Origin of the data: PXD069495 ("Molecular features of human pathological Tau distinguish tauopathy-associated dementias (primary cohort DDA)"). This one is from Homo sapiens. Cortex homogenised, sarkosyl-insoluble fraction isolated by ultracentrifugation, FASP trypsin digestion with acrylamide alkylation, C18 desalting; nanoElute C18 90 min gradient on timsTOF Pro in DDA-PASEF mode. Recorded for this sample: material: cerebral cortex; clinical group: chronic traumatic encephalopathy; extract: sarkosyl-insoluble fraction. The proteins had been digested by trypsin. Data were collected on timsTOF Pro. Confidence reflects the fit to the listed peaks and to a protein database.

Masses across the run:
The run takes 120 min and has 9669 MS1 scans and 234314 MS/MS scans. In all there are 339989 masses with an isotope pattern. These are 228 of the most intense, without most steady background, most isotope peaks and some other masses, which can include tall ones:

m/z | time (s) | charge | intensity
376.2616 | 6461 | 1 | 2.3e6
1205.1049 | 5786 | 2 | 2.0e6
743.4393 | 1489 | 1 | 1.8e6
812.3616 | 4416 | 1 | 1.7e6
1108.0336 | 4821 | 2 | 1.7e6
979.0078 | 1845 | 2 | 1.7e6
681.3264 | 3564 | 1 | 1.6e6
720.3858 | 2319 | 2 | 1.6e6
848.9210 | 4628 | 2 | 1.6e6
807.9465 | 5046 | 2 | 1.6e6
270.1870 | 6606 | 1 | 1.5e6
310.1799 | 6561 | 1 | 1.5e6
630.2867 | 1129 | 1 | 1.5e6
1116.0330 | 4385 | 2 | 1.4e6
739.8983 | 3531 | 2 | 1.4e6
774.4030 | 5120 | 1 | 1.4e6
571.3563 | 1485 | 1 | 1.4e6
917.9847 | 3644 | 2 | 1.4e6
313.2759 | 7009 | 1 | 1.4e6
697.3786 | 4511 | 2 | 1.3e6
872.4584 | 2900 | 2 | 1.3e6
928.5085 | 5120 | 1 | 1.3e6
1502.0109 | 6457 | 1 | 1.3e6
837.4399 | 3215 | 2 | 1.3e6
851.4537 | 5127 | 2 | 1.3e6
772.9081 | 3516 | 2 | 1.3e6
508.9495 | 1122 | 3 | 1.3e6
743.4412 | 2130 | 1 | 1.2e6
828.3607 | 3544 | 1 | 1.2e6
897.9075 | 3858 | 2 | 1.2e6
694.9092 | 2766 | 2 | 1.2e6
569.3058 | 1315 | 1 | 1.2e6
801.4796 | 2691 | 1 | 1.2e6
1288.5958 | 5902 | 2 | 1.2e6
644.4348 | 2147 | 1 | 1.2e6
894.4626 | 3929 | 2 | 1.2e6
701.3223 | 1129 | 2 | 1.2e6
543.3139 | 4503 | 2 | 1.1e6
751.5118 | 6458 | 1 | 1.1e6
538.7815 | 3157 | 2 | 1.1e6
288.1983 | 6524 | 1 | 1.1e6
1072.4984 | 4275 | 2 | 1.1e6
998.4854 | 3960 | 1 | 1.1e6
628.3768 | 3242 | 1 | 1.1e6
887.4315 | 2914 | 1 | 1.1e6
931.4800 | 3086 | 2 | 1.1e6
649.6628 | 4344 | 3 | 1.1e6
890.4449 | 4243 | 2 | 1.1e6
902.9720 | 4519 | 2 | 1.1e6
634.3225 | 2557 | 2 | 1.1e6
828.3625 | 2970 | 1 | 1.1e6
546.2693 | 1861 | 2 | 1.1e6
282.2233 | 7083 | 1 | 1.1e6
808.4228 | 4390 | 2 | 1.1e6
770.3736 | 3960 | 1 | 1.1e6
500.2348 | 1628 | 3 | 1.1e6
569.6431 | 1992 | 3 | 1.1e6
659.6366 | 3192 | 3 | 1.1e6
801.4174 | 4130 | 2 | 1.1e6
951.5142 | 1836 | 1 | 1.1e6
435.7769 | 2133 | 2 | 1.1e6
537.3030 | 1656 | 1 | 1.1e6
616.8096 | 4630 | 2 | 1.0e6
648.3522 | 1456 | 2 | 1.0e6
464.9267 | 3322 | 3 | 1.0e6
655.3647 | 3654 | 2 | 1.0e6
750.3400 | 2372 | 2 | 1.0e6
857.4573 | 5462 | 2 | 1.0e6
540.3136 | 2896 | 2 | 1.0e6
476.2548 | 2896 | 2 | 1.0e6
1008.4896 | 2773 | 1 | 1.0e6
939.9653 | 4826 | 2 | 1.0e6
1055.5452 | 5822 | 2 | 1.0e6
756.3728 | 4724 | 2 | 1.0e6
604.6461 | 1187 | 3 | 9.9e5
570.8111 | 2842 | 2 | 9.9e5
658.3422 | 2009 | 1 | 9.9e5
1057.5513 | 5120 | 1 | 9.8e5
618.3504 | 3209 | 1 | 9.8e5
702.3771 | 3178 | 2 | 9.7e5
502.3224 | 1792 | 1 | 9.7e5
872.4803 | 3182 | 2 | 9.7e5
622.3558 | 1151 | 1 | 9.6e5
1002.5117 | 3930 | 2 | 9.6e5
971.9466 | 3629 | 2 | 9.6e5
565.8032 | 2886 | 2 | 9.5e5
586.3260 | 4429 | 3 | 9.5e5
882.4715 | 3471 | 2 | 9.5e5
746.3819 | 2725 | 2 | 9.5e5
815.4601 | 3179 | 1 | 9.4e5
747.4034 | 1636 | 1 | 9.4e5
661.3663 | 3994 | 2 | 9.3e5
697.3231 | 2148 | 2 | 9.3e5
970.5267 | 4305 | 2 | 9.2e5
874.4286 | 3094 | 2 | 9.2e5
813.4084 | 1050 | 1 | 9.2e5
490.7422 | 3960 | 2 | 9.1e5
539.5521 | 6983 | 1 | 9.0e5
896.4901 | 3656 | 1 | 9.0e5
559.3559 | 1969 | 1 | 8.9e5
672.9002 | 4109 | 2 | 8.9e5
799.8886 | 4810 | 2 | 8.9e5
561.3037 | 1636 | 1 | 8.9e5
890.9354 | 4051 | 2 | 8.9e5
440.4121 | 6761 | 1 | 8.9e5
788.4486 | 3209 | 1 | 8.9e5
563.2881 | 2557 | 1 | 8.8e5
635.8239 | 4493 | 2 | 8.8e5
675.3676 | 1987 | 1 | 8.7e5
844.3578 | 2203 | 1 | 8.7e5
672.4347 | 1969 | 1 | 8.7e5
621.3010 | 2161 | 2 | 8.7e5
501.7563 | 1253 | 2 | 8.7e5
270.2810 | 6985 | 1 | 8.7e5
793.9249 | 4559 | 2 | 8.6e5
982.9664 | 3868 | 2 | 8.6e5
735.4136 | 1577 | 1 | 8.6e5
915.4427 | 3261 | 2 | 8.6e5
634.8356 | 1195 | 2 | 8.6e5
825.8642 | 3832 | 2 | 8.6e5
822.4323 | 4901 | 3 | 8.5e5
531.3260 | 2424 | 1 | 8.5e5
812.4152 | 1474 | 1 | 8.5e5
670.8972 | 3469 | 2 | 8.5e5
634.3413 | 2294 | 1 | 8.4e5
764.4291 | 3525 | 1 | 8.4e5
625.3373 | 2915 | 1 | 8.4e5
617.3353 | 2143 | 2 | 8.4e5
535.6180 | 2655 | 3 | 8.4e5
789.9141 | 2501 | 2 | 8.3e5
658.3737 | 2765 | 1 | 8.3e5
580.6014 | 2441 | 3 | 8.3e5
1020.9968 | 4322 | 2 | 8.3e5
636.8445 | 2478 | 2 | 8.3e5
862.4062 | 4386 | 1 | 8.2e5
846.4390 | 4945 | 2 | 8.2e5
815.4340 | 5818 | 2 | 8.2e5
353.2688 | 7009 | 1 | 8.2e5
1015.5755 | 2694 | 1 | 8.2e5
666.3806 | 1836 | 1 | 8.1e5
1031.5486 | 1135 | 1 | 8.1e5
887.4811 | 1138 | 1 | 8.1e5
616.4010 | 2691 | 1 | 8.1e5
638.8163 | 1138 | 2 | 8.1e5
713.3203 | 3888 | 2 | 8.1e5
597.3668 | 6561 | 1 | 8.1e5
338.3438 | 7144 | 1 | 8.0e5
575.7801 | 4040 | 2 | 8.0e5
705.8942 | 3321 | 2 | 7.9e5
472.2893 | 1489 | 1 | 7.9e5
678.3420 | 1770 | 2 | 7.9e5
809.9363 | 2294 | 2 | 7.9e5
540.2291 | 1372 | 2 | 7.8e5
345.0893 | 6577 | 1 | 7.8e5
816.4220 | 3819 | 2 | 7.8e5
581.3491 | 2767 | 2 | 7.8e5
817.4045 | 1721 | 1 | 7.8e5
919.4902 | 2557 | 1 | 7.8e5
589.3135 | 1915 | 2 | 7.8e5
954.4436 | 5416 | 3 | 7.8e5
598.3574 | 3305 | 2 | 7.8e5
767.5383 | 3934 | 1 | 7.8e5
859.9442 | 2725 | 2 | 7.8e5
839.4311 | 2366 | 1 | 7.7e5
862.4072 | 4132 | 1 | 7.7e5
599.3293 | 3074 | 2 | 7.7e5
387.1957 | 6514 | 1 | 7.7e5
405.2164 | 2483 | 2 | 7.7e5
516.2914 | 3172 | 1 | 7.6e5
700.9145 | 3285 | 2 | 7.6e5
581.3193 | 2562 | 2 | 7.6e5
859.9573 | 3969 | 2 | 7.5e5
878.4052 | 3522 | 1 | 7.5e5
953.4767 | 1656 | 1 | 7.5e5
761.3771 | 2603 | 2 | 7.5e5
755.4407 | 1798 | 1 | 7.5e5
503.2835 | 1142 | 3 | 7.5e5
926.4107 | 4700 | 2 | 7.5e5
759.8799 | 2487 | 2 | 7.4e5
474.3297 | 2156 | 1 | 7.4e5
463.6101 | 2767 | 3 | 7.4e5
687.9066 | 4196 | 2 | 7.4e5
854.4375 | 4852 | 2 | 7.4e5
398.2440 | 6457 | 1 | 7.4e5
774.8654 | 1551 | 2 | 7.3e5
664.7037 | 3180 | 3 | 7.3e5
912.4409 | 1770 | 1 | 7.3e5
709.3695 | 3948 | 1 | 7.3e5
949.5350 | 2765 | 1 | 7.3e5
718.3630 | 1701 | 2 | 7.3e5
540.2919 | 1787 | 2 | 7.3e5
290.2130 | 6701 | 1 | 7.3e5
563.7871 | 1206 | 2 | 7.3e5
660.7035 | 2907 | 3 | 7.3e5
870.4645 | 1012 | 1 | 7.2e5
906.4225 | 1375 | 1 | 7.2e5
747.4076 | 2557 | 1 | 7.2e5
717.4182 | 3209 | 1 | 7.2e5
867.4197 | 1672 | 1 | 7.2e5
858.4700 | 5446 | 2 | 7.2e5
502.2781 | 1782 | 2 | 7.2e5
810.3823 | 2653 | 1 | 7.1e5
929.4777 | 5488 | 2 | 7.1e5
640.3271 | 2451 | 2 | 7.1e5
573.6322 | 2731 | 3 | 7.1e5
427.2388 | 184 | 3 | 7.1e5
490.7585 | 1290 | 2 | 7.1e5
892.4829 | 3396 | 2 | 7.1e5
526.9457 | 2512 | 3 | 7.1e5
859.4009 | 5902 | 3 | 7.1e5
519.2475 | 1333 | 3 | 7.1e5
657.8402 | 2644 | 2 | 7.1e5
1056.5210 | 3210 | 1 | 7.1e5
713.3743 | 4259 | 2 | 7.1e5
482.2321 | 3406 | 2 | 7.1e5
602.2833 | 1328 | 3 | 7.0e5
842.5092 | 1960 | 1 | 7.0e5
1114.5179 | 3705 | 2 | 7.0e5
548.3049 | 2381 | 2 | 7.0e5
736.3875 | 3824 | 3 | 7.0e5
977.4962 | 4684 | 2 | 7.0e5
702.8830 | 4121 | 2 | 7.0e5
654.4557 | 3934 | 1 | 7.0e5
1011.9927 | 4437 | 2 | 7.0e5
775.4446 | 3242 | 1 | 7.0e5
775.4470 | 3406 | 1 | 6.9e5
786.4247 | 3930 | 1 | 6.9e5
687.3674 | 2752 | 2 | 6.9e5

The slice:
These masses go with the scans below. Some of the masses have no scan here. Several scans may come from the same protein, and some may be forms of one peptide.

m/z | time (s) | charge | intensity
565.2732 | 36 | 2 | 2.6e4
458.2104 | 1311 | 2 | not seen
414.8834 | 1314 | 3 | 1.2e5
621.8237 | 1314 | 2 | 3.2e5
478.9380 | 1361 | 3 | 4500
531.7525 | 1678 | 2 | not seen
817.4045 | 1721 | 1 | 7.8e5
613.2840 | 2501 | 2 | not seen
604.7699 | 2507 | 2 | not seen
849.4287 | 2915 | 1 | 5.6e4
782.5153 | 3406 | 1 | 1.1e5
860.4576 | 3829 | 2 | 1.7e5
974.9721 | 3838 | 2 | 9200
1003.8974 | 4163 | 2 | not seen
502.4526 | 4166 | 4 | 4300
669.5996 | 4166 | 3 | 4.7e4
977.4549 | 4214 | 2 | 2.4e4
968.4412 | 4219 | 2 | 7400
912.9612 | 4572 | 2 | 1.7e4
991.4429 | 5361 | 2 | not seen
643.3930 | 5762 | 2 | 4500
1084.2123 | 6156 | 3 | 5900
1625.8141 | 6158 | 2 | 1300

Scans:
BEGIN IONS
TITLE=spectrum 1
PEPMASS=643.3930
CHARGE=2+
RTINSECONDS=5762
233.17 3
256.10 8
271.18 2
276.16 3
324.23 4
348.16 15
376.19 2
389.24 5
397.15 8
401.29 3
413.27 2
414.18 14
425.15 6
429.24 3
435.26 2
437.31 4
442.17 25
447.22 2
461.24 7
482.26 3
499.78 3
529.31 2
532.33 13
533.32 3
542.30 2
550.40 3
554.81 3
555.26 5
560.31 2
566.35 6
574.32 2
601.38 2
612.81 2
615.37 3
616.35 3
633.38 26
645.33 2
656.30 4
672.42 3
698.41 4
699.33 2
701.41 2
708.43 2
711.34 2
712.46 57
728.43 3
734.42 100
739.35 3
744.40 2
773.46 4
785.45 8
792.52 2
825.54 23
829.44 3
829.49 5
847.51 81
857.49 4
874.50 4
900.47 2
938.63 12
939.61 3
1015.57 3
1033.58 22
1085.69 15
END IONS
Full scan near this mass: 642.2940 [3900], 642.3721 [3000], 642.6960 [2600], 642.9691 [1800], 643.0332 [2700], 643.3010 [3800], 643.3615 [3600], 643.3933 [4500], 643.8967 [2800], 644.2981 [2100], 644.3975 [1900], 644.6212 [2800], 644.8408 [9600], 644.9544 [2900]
ID: AEFLLPLLIEK [high, 99%]
Peak labels: 712.46 is y6; 825.54 is y7; 1085.69 is y9; 348.16 is b3; 938.63 is y8; 461.24 is b4; 566.35 is int PLLIE; 389.24 is y3; 437.31 is int LLPL; 413.27 is y7^2; 574.32 is b5

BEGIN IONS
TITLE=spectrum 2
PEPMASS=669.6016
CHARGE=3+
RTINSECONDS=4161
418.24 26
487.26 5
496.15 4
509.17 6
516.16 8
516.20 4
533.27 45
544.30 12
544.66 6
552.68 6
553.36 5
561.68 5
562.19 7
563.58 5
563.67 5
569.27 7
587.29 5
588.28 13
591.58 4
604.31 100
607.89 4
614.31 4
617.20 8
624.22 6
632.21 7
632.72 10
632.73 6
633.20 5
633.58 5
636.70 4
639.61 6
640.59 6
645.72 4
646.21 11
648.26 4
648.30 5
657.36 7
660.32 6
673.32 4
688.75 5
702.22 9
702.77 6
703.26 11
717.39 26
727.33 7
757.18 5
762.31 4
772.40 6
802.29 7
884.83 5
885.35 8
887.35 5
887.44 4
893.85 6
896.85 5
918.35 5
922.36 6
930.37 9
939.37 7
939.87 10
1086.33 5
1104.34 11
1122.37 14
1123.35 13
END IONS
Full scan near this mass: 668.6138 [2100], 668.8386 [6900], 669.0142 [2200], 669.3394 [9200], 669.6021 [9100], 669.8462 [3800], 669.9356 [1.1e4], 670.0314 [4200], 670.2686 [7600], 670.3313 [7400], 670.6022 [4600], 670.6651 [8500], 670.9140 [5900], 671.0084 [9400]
ID: FSGLDQC[+71.0371]DGGWLADGSVR with an iron(III) ion in place of three protons (+52.911 Da); the site is not settled [low, 40%]
Peak labels: 604.31 is y6; 533.27 is y5; 717.39 is y7; 418.24 is y4; 930.37 is y17^2; 648.30 is b6

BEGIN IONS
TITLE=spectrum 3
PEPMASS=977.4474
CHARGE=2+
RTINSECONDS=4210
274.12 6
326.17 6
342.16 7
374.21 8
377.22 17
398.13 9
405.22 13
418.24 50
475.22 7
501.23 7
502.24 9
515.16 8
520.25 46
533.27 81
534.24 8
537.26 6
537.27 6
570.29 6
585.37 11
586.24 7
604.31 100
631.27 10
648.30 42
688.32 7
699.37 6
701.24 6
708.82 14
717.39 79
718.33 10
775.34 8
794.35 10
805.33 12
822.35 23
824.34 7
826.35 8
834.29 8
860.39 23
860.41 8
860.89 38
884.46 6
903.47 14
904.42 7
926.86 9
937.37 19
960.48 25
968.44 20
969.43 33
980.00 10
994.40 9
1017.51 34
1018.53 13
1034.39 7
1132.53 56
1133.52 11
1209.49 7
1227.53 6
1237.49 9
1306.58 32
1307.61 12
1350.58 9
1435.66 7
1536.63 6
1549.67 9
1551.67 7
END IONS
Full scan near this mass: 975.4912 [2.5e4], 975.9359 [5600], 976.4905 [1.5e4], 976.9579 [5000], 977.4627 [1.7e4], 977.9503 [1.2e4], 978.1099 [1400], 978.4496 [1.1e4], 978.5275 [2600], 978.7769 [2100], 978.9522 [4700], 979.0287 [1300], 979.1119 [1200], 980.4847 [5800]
ID: FSGLDQC[+71.0371]DGGWLADGSVR [high, 99%]
Peak labels: 604.31 is y6; 533.27 is y5; 717.39 is y7; 1132.53 is y11; 418.24 is y4; 520.25 is b5; 648.30 is b6; 860.89 is y16^2 iso1; 1017.51 is y10; 1306.58 is y12; 960.48 is y9; 860.39 is y16^2; 822.35 is b7; 968.44 is parent-18^2; 937.37 is b8; 377.22 is a4; 903.47 is y8; 708.82 is y13-18^2; 405.22 is b4; 805.33 is b7-17; 631.27 is b6-17; 794.35 is a7; 1237.49 is b11; 994.40 is b9; 1549.67 is y14; 502.24 is b5-18; 1350.58 is b12; 775.34 is y14^2; 1034.39 is b10-17; 699.37 is y7-18; 274.12 is b3-18; 1536.63 is b14

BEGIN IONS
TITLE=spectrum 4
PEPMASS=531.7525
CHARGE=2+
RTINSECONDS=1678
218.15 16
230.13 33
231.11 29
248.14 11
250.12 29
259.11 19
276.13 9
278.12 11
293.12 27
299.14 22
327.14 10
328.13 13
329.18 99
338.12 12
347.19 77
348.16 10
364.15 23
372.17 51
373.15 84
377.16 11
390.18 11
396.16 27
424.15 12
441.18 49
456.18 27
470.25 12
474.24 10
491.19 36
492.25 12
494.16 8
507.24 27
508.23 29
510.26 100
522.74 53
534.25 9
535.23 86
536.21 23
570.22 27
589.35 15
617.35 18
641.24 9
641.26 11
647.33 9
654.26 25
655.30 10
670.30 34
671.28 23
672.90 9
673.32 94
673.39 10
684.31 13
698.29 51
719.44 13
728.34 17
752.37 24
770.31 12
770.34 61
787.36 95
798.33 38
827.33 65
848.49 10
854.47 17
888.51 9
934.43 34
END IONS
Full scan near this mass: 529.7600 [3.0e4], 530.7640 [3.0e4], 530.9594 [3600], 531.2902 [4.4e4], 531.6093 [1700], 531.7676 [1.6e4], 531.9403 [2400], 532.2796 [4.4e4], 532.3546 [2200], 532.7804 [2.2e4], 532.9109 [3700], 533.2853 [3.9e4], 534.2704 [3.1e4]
ID: QFNYYEAK [high, 99%]
Peak labels: 510.26 is y4; 329.18 is y3-18; 787.36 is y6; 673.32 is y5; 535.23 is b4-18; 373.15 is b3-17; 347.19 is y3; 827.33 is b6-18; 770.34 is y6-17; 522.74 is parent-18^2; 372.17 is b3-18; 698.29 is b5-18; 441.18 is int NYY; 934.43 is y7; 293.12 is int YE; 570.22 is int NYYE; 364.15 is int YEA; 536.21 is b4-17; 299.14 is int YY-28; 259.11 is b2-17; 218.15 is y2; 492.25 is y4-18; 248.14 is a2; 390.18 is b3; 655.30 is y5-18; 327.14 is int YY; 276.13 is b2

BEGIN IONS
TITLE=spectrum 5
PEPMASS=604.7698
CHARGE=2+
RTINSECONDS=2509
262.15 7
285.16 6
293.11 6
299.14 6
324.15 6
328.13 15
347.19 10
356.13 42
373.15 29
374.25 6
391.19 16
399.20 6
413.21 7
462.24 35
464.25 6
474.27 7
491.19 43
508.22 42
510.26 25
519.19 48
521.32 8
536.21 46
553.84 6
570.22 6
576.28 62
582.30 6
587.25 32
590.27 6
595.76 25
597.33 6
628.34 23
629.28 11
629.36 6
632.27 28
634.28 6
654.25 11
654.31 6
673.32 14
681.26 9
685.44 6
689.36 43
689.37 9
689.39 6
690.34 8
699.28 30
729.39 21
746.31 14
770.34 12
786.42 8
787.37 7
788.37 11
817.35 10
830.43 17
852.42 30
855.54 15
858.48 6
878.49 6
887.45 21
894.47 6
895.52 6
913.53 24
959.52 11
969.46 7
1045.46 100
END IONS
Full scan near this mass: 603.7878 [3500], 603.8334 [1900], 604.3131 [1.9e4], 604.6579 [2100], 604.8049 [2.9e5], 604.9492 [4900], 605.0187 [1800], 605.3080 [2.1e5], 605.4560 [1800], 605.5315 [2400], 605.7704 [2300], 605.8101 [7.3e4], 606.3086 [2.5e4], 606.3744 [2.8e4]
ID: YQFN[-17.0265]YYEAK [very low, 30%]; alternatively YQ[-17.0265]FNYYEAK [very low, 25%]
Peak labels under the best match: 1045.46 is y8; 519.19 is b4-17; 536.21 is b4; 508.22 is a4; 699.28 is b5; 595.76 is parent-18^2; 510.26 is y4; 673.32 is y5; 770.34 is y6; 347.19 is y3; 681.26 is b5-18

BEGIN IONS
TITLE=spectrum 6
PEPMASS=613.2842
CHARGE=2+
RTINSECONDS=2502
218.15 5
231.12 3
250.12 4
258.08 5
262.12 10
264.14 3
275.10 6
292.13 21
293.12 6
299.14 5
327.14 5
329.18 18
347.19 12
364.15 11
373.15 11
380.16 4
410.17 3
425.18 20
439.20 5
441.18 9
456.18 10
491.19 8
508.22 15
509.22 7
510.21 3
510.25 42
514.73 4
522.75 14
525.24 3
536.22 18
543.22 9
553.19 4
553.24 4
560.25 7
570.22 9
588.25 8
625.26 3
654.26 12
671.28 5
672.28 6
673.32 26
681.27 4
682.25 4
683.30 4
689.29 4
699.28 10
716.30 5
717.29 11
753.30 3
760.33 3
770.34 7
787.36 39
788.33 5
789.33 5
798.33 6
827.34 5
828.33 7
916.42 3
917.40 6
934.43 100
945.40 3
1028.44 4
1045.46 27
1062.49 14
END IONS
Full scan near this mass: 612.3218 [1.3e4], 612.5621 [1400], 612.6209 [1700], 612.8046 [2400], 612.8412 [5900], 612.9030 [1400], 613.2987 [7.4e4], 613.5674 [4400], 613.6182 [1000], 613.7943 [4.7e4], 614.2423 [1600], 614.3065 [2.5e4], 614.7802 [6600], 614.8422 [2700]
Compared with scan 4, this peptide measures about 163.06 Da heavier. The peaks in common include scan 4's y2, y3, y4, y5, y6 and y7. Shifted by that mass: scan 4's b2 to 439.20 (b3 here), b3 to 553.24 (b4 here).
ID: YQFNYYEAK [high, 99%]
Peak labels: 934.43 is y7; 510.25 is y4; 787.36 is y6; 1045.46 is y8-17; 673.32 is y5; 292.13 is b2; 425.18 is int FNY; 536.22 is b4-17; 329.18 is y3-18; 1062.49 is y8; 522.75 is y8-18^2; 347.19 is y3; 364.15 is int YEA; 262.12 is int FN; 456.18 is int YYE; 699.28 is b5-17; 570.22 is int NYYE; 441.18 is int NYY; 588.25 is int FNYY; 770.34 is y6-17; 275.10 is b2-17; 917.40 is y7-17; 716.30 is b5; 218.15 is y2; 327.14 is int YY; 299.14 is int YY-28; 439.20 is b3; 553.24 is b4; 525.24 is a4; 916.42 is y7-18

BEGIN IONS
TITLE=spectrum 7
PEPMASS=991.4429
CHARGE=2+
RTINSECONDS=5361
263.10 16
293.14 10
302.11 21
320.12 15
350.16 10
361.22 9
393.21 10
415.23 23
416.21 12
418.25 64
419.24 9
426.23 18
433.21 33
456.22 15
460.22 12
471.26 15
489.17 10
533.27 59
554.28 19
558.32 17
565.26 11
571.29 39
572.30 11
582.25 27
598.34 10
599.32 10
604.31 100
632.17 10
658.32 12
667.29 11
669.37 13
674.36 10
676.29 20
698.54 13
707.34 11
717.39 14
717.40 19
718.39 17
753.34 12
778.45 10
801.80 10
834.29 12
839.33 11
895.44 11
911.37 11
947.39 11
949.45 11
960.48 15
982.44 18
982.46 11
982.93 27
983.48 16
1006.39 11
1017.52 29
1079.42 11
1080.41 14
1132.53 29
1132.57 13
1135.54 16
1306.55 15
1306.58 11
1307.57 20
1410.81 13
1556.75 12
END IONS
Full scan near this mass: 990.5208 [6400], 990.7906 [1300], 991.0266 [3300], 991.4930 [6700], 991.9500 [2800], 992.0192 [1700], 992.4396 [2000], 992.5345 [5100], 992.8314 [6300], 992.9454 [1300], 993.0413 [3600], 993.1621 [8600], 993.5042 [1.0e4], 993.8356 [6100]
Relative to scan 3, this peptide measures about 27.99 Da heavier. Recurring here: scan 3's y4, y5, y6, y7, y9, y10, y11 and y12. Moved by the same mass: that scan's b4 to 433.21, b6 to 676.29.
ID: [+27.9949]-FSGLDQC[+71.0371]DGGWLADGSVR [fairly high, 85%]
Peak labels: 604.31 is y6; 418.25 is y4; 533.27 is y5; 433.21 is b4; 1132.53 is y11; 1017.52 is y10; 982.93 is parent-17^2; 302.11 is b3-18; 676.29 is b6; 982.44 is parent-18^2; 263.10 is b2; 960.48 is y9; 320.12 is b3; 717.39 is y7; 1306.58 is y12; 1079.42 is b10; 361.22 is y3

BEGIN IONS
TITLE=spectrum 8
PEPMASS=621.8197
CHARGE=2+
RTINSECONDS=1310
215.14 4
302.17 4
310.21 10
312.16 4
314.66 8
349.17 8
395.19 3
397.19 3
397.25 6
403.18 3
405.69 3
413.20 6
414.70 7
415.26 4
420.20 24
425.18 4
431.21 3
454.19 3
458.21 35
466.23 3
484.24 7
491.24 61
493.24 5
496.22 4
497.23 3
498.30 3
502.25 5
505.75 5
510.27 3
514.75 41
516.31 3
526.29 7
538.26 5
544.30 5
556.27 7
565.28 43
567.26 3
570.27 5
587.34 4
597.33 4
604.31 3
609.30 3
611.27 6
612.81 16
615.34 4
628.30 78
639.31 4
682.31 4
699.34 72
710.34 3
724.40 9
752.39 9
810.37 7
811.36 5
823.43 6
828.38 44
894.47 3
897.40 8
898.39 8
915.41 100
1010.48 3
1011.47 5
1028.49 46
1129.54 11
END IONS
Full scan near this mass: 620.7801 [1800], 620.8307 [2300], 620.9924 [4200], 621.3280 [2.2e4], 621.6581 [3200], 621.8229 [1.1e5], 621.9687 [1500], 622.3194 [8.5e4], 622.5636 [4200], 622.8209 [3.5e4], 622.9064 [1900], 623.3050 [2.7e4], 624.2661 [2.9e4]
ID: LTLSEAHAAC[+71.0371]R [high, 99%]
Peak labels: 915.41 is y8; 628.30 is y5; 699.34 is y6; 491.24 is y4; 1028.49 is y9; 828.38 is y7; 565.28 is y10^2; 514.75 is y9^2; 458.21 is y8^2; 420.20 is y3; 612.81 is parent-18^2; 1129.54 is y10; 310.21 is b3-18; 752.39 is b7; 724.40 is a7; 349.17 is y2; 314.66 is y5^2; 898.39 is y8-17; 897.40 is y8-18; 556.27 is y10-18^2; 526.29 is b5-18; 810.37 is y7-18; 414.70 is y7^2; 611.27 is y5-17; 397.25 is b4-18; 823.43 is b8; 811.36 is y7-17; 505.75 is y9-18^2; 544.30 is b5; 1011.47 is y9-17; 597.33 is b6-18; 415.26 is b4; 615.34 is b6; 302.17 is int TLS; 215.14 is b2; 682.31 is y6-17; 425.18 is int SEAH; 587.34 is a6; 431.21 is int TLSE; 1010.48 is y9-18; 403.18 is y3-17; 894.47 is b9; 405.69 is y7-18^2; 516.31 is a5; 454.19 is int HAAC[+71.0371]

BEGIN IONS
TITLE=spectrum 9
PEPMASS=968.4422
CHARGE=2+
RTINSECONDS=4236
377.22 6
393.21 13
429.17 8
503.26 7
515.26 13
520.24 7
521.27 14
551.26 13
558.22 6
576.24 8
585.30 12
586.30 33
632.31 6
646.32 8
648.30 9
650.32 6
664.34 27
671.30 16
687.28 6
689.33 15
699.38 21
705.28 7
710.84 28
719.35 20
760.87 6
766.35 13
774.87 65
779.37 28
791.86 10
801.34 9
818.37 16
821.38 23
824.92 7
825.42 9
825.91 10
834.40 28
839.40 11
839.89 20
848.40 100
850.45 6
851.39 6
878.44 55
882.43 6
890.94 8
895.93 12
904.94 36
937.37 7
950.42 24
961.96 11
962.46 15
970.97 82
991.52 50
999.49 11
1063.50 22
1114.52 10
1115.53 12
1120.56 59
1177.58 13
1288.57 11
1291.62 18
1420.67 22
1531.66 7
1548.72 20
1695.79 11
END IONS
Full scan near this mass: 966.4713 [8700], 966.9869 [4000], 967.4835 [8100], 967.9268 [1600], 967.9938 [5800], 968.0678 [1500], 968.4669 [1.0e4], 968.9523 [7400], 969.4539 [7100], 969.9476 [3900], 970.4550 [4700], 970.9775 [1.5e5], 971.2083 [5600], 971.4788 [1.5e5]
ID: FSGLDQC[+71.0371]DGGWLADGS[-18.0106]VR [very low, 20%]; alternatively FSGLDQC[+71.0371]DGGWLAD[-18.0106]GSVR [very low, 20%]
Peak labels under the best match: 586.30 is y6; 699.38 is y7; 515.26 is y5; 1115.53 is y11 iso1; 1288.57 is y12; 999.49 is y10; 1114.52 is y11; 648.30 is b6; 520.24 is b5; 1531.66 is y14; 937.37 is b8; 851.39 is y16^2

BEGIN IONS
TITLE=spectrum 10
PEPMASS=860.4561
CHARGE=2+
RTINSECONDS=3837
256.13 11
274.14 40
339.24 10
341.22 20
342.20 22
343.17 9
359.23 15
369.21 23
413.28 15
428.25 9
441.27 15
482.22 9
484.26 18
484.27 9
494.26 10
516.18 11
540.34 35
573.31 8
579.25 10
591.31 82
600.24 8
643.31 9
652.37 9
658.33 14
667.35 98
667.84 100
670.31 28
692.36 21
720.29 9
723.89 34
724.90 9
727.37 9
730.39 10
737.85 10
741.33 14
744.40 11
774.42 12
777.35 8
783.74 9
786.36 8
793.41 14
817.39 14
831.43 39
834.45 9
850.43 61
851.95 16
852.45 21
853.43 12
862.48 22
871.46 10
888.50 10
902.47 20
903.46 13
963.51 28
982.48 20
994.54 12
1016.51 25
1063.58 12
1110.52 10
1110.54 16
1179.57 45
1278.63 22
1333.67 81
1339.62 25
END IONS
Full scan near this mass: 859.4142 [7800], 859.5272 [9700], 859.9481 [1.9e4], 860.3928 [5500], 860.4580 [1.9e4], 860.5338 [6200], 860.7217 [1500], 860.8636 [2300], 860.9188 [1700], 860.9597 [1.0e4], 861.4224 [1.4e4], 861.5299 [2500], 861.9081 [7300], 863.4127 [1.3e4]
ID: TATLPC[+71.0371]VLGTTPPSYK [high, 99%]
Peak labels: 667.84 is y12^2 iso1; 667.35 is y12^2; 591.31 is y5; 1333.67 is y12; 850.43 is y8; 274.14 is b3; 723.89 is y13^2; 963.51 is y9; 369.21 is b4-18; 692.36 is y6; 852.45 is parent-17^2 iso1; 484.26 is int LPC[+71.0371]V; 851.95 is parent-17^2; 793.41 is y7; 774.42 is y14^2; 256.13 is b3-18; 494.26 is y4; 484.27 is b5; 573.31 is y5-18

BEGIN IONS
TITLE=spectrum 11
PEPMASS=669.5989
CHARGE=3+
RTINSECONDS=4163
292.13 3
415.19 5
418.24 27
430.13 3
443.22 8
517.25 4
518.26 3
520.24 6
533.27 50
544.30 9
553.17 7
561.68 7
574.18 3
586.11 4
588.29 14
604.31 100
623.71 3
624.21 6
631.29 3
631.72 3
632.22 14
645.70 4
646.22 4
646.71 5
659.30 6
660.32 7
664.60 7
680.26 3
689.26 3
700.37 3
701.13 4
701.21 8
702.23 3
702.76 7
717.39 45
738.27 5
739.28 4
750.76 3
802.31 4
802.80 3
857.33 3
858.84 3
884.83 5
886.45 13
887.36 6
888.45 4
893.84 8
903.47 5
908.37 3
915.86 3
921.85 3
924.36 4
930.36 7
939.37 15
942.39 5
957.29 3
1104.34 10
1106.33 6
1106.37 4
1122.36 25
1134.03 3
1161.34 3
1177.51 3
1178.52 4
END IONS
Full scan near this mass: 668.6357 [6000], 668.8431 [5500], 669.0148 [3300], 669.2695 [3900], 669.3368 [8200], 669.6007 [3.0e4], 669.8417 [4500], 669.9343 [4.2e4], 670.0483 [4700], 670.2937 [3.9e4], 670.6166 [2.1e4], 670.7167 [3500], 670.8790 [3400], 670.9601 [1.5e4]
Against scan 3, the neutral mass is about 52.89 Da heavier. Shared peaks include scan 3's b5, y4, y5, y6, y7 and y8.
ID: FSGLDQC[+71.0371]DGGWLADGSVR with an iron(III) ion in place of three protons (+52.911 Da) (unlocalised) [fairly high, 90%]
Peak labels: 604.31 is y6; 533.27 is y5; 717.39 is y7; 418.24 is y4; 886.45 is y8-17; 930.36 is y17^2; 520.24 is b5; 903.47 is y8; 292.13 is b3; 921.85 is y17-17^2; 700.37 is y7-17

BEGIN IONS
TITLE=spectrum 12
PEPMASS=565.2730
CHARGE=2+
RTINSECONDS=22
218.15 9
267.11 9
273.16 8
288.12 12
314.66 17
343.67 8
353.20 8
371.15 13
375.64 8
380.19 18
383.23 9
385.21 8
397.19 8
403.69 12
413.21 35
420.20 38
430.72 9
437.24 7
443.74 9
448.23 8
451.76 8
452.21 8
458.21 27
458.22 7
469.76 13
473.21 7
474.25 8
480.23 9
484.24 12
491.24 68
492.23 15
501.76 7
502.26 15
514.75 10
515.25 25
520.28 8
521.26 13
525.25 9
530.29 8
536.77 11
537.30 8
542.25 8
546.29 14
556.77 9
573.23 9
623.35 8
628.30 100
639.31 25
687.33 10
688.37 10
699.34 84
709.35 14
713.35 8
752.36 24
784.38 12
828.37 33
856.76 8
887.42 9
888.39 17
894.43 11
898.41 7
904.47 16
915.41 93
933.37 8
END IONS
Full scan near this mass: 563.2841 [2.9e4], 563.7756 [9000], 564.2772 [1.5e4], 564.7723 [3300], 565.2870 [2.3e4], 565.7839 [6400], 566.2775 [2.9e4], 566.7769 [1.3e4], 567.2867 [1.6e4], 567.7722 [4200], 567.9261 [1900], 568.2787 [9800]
Compared with scan 8, the neutral mass is about 113.09 Da lighter. Shared peaks include scan 8's y4, y5, y5^2, y6, y7, y8, y8^2 and y9^2. Shifted by that mass: scan 8's b7 to 639.31 (b6 here).
ID: TLSEAHAAC[+71.0371]R [high, 99%]
Peak labels: 628.30 is y5; 915.41 is y8; 699.34 is y6; 491.24 is y4; 420.20 is y3; 413.21 is b4-18; 828.37 is y7; 458.21 is y8^2; 639.31 is b6; 314.66 is y5^2; 502.26 is b5; 288.12 is int SEA; 484.24 is b5-18; 514.75 is y9^2; 556.77 is parent-17^2; 474.25 is a5

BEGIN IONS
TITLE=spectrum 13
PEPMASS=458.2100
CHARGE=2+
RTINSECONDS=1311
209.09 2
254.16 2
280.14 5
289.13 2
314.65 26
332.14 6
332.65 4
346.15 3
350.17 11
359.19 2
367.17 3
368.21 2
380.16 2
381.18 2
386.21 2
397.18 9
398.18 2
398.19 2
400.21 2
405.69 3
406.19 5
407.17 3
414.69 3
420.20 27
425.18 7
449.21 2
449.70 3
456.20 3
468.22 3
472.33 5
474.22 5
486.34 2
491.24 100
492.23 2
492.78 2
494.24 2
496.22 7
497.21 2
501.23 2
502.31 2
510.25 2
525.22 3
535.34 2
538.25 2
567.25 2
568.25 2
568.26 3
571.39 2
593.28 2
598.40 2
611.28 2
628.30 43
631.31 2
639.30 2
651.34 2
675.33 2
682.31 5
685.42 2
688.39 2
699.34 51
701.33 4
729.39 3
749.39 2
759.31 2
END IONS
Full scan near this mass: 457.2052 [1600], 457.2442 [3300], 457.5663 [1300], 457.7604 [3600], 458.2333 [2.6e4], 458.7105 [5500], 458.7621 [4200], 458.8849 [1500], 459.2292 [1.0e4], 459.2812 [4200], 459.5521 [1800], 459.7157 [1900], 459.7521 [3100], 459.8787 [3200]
Against scan 12, the neutral mass is about 214.13 Da lighter. Recurring here: that scan's y3, y4, y5, y5^2 and y6. Shifted by that mass: that scan's b6 to 425.18 (b4 here).
ID: SEAHAAC[+71.0371]R [high, 99%]
Peak labels: 491.24 is y4; 699.34 is y6; 628.30 is y5; 420.20 is y3; 314.65 is y5^2; 350.17 is y6^2; 397.18 is a4; 425.18 is b4; 496.22 is b5; 332.14 is y2-17; 682.31 is y6-17; 280.14 is int AHA; 474.22 is y4-17; 414.69 is y7^2; 468.22 is a5; 405.69 is y7-18^2; 449.70 is parent-17^2; 407.17 is b4-18; 449.21 is parent-18^2; 567.25 is b6; 611.28 is y5-17

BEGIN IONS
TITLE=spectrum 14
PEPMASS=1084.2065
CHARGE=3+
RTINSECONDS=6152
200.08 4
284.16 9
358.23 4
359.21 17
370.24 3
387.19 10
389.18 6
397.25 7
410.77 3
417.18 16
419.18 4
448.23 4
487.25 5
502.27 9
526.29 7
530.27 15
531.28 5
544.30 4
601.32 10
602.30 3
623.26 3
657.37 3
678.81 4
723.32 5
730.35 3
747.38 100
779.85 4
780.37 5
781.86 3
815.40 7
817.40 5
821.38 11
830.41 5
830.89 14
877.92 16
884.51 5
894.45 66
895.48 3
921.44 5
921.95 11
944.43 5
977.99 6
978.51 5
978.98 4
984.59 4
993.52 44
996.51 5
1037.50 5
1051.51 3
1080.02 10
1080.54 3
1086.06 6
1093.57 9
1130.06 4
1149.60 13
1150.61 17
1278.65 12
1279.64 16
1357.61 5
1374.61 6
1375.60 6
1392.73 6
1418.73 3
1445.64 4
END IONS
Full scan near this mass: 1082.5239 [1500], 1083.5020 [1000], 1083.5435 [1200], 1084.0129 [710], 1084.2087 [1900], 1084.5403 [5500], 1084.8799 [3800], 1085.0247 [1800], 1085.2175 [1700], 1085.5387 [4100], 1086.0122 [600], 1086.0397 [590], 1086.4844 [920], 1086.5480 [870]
ID: C[+71.0371]ELIN[+0.9840]GIEDESVALTLSLEGVVFPYQPSR [fairly high, 85%]
Peak labels: 747.38 is y6; 894.45 is y7; 993.52 is y8; 1150.61 is y10 iso1; 359.21 is y3; 417.18 is b3; 1279.64 is y11 iso1; 530.27 is b4; 1149.60 is y10; 1278.65 is y11; 387.19 is int ESVA; 502.27 is a4; 815.40 is b7; 389.18 is int PYQ; 1374.61 is b12; 944.43 is b8; 1445.64 is b13; 730.35 is y6-17

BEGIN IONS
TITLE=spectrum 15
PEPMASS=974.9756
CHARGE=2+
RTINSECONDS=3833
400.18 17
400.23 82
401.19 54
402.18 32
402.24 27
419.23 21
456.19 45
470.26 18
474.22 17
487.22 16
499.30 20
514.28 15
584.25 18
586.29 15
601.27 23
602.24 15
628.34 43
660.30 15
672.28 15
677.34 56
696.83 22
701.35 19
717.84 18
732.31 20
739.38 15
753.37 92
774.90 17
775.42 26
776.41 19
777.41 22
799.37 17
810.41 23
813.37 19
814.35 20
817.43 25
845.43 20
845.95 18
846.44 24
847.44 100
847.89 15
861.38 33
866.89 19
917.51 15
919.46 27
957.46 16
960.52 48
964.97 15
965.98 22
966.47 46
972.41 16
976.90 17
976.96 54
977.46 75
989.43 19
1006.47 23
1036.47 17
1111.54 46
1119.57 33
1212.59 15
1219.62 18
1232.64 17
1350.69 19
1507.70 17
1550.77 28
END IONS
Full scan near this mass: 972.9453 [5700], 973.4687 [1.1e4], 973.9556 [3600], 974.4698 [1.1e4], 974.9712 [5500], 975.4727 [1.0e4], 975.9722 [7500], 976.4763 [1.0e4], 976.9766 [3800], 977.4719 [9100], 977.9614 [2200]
ID: GNMVAQSSDVIAVC[+71.0371]QSLR [fairly high, 90%]
Peak labels: 847.44 is y7; 677.34 is y5; 960.52 is y8; 966.47 is parent-17^2; 456.19 is b5-17; 402.18 is b4; 601.27 is b6; 965.98 is parent-18^2; 776.41 is y6; 989.43 is b10; 584.25 is b6-17; 972.41 is b10-17; 660.30 is y5-17

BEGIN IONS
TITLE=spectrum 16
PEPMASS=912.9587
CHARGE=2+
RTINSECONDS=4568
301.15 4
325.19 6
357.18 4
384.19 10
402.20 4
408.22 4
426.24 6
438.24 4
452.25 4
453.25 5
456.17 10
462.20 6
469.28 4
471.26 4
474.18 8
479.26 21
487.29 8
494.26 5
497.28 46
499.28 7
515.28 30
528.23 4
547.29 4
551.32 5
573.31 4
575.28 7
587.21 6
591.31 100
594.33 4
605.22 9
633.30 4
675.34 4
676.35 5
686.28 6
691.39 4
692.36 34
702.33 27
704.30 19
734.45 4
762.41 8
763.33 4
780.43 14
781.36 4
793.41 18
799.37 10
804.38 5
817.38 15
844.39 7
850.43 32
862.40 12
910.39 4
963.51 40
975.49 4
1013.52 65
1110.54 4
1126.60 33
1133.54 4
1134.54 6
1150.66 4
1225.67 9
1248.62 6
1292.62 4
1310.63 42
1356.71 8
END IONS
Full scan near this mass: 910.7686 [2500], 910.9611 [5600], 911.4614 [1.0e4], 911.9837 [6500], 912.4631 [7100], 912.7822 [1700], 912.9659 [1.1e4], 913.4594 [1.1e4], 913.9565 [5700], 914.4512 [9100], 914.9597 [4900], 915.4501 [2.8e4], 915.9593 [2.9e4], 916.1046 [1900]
Relative to scan 10, this peptide measures about 105.01 Da heavier. Recurring here: scan 10's y4, y5, y6, y7, y8 and y9.
ID: GATATLPC[+47.9847]VLGTTPPSYK [fairly high, 90%]
Peak labels: 591.31 is y5; 497.28 is b6-18; 1310.63 is y12; 963.51 is y9; 692.36 is y6; 850.43 is y8; 515.28 is b6; 793.41 is y7; 862.40 is b9; 384.19 is b5-18; 487.29 is a6; 844.39 is b9-18; 494.26 is y4; 402.20 is b5; 763.33 is b8; 675.34 is y6-17; 573.31 is y5-18; 357.18 is int GTTP; 1133.54 is b12; 301.15 is b4; 975.49 is b10; 594.33 is b7-18; 1292.62 is y12-18

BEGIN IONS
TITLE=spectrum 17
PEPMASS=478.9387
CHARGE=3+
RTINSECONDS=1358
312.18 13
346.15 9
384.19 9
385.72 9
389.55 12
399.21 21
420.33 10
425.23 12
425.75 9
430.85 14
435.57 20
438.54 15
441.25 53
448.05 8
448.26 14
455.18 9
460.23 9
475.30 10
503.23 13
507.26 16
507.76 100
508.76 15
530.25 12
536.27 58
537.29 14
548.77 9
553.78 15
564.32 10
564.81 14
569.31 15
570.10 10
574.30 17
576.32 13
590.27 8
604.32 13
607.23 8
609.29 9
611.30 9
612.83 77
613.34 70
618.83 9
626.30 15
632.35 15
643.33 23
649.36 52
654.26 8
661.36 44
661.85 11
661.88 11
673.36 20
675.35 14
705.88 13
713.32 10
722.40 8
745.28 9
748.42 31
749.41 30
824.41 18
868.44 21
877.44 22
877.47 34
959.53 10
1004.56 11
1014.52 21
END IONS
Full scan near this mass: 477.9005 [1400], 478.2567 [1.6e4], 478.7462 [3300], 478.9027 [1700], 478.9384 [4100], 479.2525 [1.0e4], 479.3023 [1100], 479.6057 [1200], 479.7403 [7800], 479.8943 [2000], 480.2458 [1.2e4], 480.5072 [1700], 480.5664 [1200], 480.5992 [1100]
ID: LPPIHEVIHSHR [high, 99%]
Peak labels: 507.76 is y8^2; 612.83 is y10^2; 536.27 is y4; 441.25 is y11^3; 649.36 is y5; 661.36 is y11^2; 877.47 is y7; 748.42 is y6; 1014.52 is y8; 399.21 is y3; 673.36 is int PPIHEV; 574.30 is int PPIHE; 564.81 is y9^2 iso1; 312.18 is y2; 604.32 is y10-17^2; 576.32 is int PIHEV; 564.32 is y9^2

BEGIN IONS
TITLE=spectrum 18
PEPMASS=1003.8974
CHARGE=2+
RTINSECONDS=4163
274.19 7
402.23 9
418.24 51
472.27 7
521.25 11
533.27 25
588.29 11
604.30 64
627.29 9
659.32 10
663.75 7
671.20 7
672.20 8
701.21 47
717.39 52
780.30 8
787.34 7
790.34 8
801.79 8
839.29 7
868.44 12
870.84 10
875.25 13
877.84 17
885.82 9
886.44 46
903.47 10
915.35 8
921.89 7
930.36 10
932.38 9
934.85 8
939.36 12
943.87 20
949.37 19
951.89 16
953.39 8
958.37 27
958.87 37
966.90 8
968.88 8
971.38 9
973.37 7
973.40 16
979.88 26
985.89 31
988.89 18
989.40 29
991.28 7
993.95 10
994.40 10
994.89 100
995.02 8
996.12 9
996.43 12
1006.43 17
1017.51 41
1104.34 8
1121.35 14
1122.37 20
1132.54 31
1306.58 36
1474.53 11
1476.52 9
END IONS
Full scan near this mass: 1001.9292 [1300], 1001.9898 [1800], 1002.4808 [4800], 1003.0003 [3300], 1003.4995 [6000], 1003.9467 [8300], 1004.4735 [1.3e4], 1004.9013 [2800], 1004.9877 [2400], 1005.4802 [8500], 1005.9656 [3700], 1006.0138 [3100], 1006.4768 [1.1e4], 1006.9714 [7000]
Same neutral mass as scan 11, in a different charge state and at about the same time. A modification may sit on another residue here, which would move the fragments between the two sites. Recurring here: that scan's y4, y5, y6, y7, y8 and y17^2.
ID: FSGLDQC[+71.0371]DGGWLADGSVR, carrying an iron(III) ion in place of three protons (+52.911 Da) at an undetermined site [fairly high, 90%]
Peak labels: 994.89 is parent-18^2; 604.30 is y6; 717.39 is y7; 418.24 is y4; 701.21 is b6; 886.44 is y8-17; 1017.51 is y10; 1306.58 is y12; 1132.54 is y11; 533.27 is y5; 877.84 is y16-18^2; 875.25 is b7; 1474.53 is b13; 930.36 is y17^2; 903.47 is y8; 801.79 is y14^2; 1104.34 is b10; 274.19 is y2

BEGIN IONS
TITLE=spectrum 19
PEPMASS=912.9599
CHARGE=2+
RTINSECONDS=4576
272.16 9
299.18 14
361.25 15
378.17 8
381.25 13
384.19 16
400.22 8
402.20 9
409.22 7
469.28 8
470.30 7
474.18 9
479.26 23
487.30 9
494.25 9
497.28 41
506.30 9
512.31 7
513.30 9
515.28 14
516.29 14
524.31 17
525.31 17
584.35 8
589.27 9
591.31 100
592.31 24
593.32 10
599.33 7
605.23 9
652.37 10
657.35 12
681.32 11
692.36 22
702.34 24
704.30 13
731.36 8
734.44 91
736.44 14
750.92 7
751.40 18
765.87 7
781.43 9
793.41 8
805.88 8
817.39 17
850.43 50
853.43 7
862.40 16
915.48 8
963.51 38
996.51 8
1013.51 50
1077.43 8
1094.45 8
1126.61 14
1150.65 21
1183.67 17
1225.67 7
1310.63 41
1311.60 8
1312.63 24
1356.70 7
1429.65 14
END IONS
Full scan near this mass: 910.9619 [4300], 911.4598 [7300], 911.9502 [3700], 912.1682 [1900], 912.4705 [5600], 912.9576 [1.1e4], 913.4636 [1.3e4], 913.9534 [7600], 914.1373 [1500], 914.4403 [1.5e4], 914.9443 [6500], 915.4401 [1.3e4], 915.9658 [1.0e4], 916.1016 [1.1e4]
ID: GATATLPC[+47.9847]VLGTTPPSYK [low, 40%]
Peak labels: 591.31 is y5; 850.43 is y8; 497.28 is b6-18; 1310.63 is y12; 963.51 is y9; 692.36 is y6; 862.40 is b9; 384.19 is b5-18; 515.28 is b6; 272.16 is int LGT; 402.20 is b5; 793.41 is y7

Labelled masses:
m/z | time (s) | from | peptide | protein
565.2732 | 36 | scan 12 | TLSEAHAAC[+71.0371]R | HAPLN2
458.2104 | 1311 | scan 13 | SEAHAAC[+71.0371]R | HAPLN2
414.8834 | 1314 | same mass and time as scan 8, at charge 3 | LTLSEAHAAC[+71.0371]R | HAPLN2
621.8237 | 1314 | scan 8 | LTLSEAHAAC[+71.0371]R | HAPLN2
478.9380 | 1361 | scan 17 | LPPIHEVIHSHR | HAPLN2
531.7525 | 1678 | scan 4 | QFNYYEAK | HAPLN2
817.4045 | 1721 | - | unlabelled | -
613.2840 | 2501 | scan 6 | YQFNYYEAK | HAPLN2
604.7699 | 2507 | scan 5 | YQFN[-17.0265]YYEAK (only a guess) | HAPLN2, if the peptide is right
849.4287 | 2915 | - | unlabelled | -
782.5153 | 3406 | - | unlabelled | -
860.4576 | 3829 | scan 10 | TATLPC[+71.0371]VLGTTPPSYK | HAPLN2
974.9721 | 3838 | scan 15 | GNMVAQSSDVIAVC[+71.0371]QSLR | MMS19
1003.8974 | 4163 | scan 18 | FSGLDQC[+71.0371]DGGWLADGSVR with an iron(III) ion in place of three protons (+52.911 Da); the site is not settled | HAPLN2
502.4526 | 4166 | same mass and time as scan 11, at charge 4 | FSGLDQC[+71.0371]DGGWLADGSVR, carrying an iron(III) ion in place of three protons (+52.911 Da) at an undetermined site | HAPLN2
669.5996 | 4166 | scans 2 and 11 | FSGLDQC[+71.0371]DGGWLADGSVR, carrying an iron(III) ion in place of three protons (+52.911 Da) at an undetermined site | HAPLN2
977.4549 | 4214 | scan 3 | FSGLDQC[+71.0371]DGGWLADGSVR | HAPLN2
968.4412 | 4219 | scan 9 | FSGLDQC[+71.0371]DGGWLADGS[-18.0106]VR (only a guess) | HAPLN2, if the peptide is right
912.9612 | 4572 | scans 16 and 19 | GATATLPC[+47.9847]VLGTTPPSYK | HAPLN2
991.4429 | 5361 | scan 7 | [+27.9949]-FSGLDQC[+71.0371]DGGWLADGSVR | HAPLN2
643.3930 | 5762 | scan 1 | AEFLLPLLIEK | MMS19
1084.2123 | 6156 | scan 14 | C[+71.0371]ELIN[+0.9840]GIEDESVALTLSLEGVVFPYQPSR | HAPLN2
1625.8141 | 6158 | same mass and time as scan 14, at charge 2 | C[+71.0371]ELIN[+0.9840]GIEDESVALTLSLEGVVFPYQPSR | HAPLN2

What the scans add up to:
- Scans 1 and 15: 2 peptides of MMS19 nucleotide excision repair protein homolog (MMS19, Q96T76). These scans cover residues 256-266 and 586-603 of its 1030 residues.
- Scans 3, 4, 6, 7, 8, 10, 11, 12, 13, 14, 16, 17 and 18: 10 peptides of Hyaluronan and proteoglycan link protein 2 (HAPLN2, Q9GZV7). These scans cover residues 38-67, 128-156, 159-167, 256-266 and 284-301 of its 340 residues. Scans 2, 5, 9 and 19 may belong here too.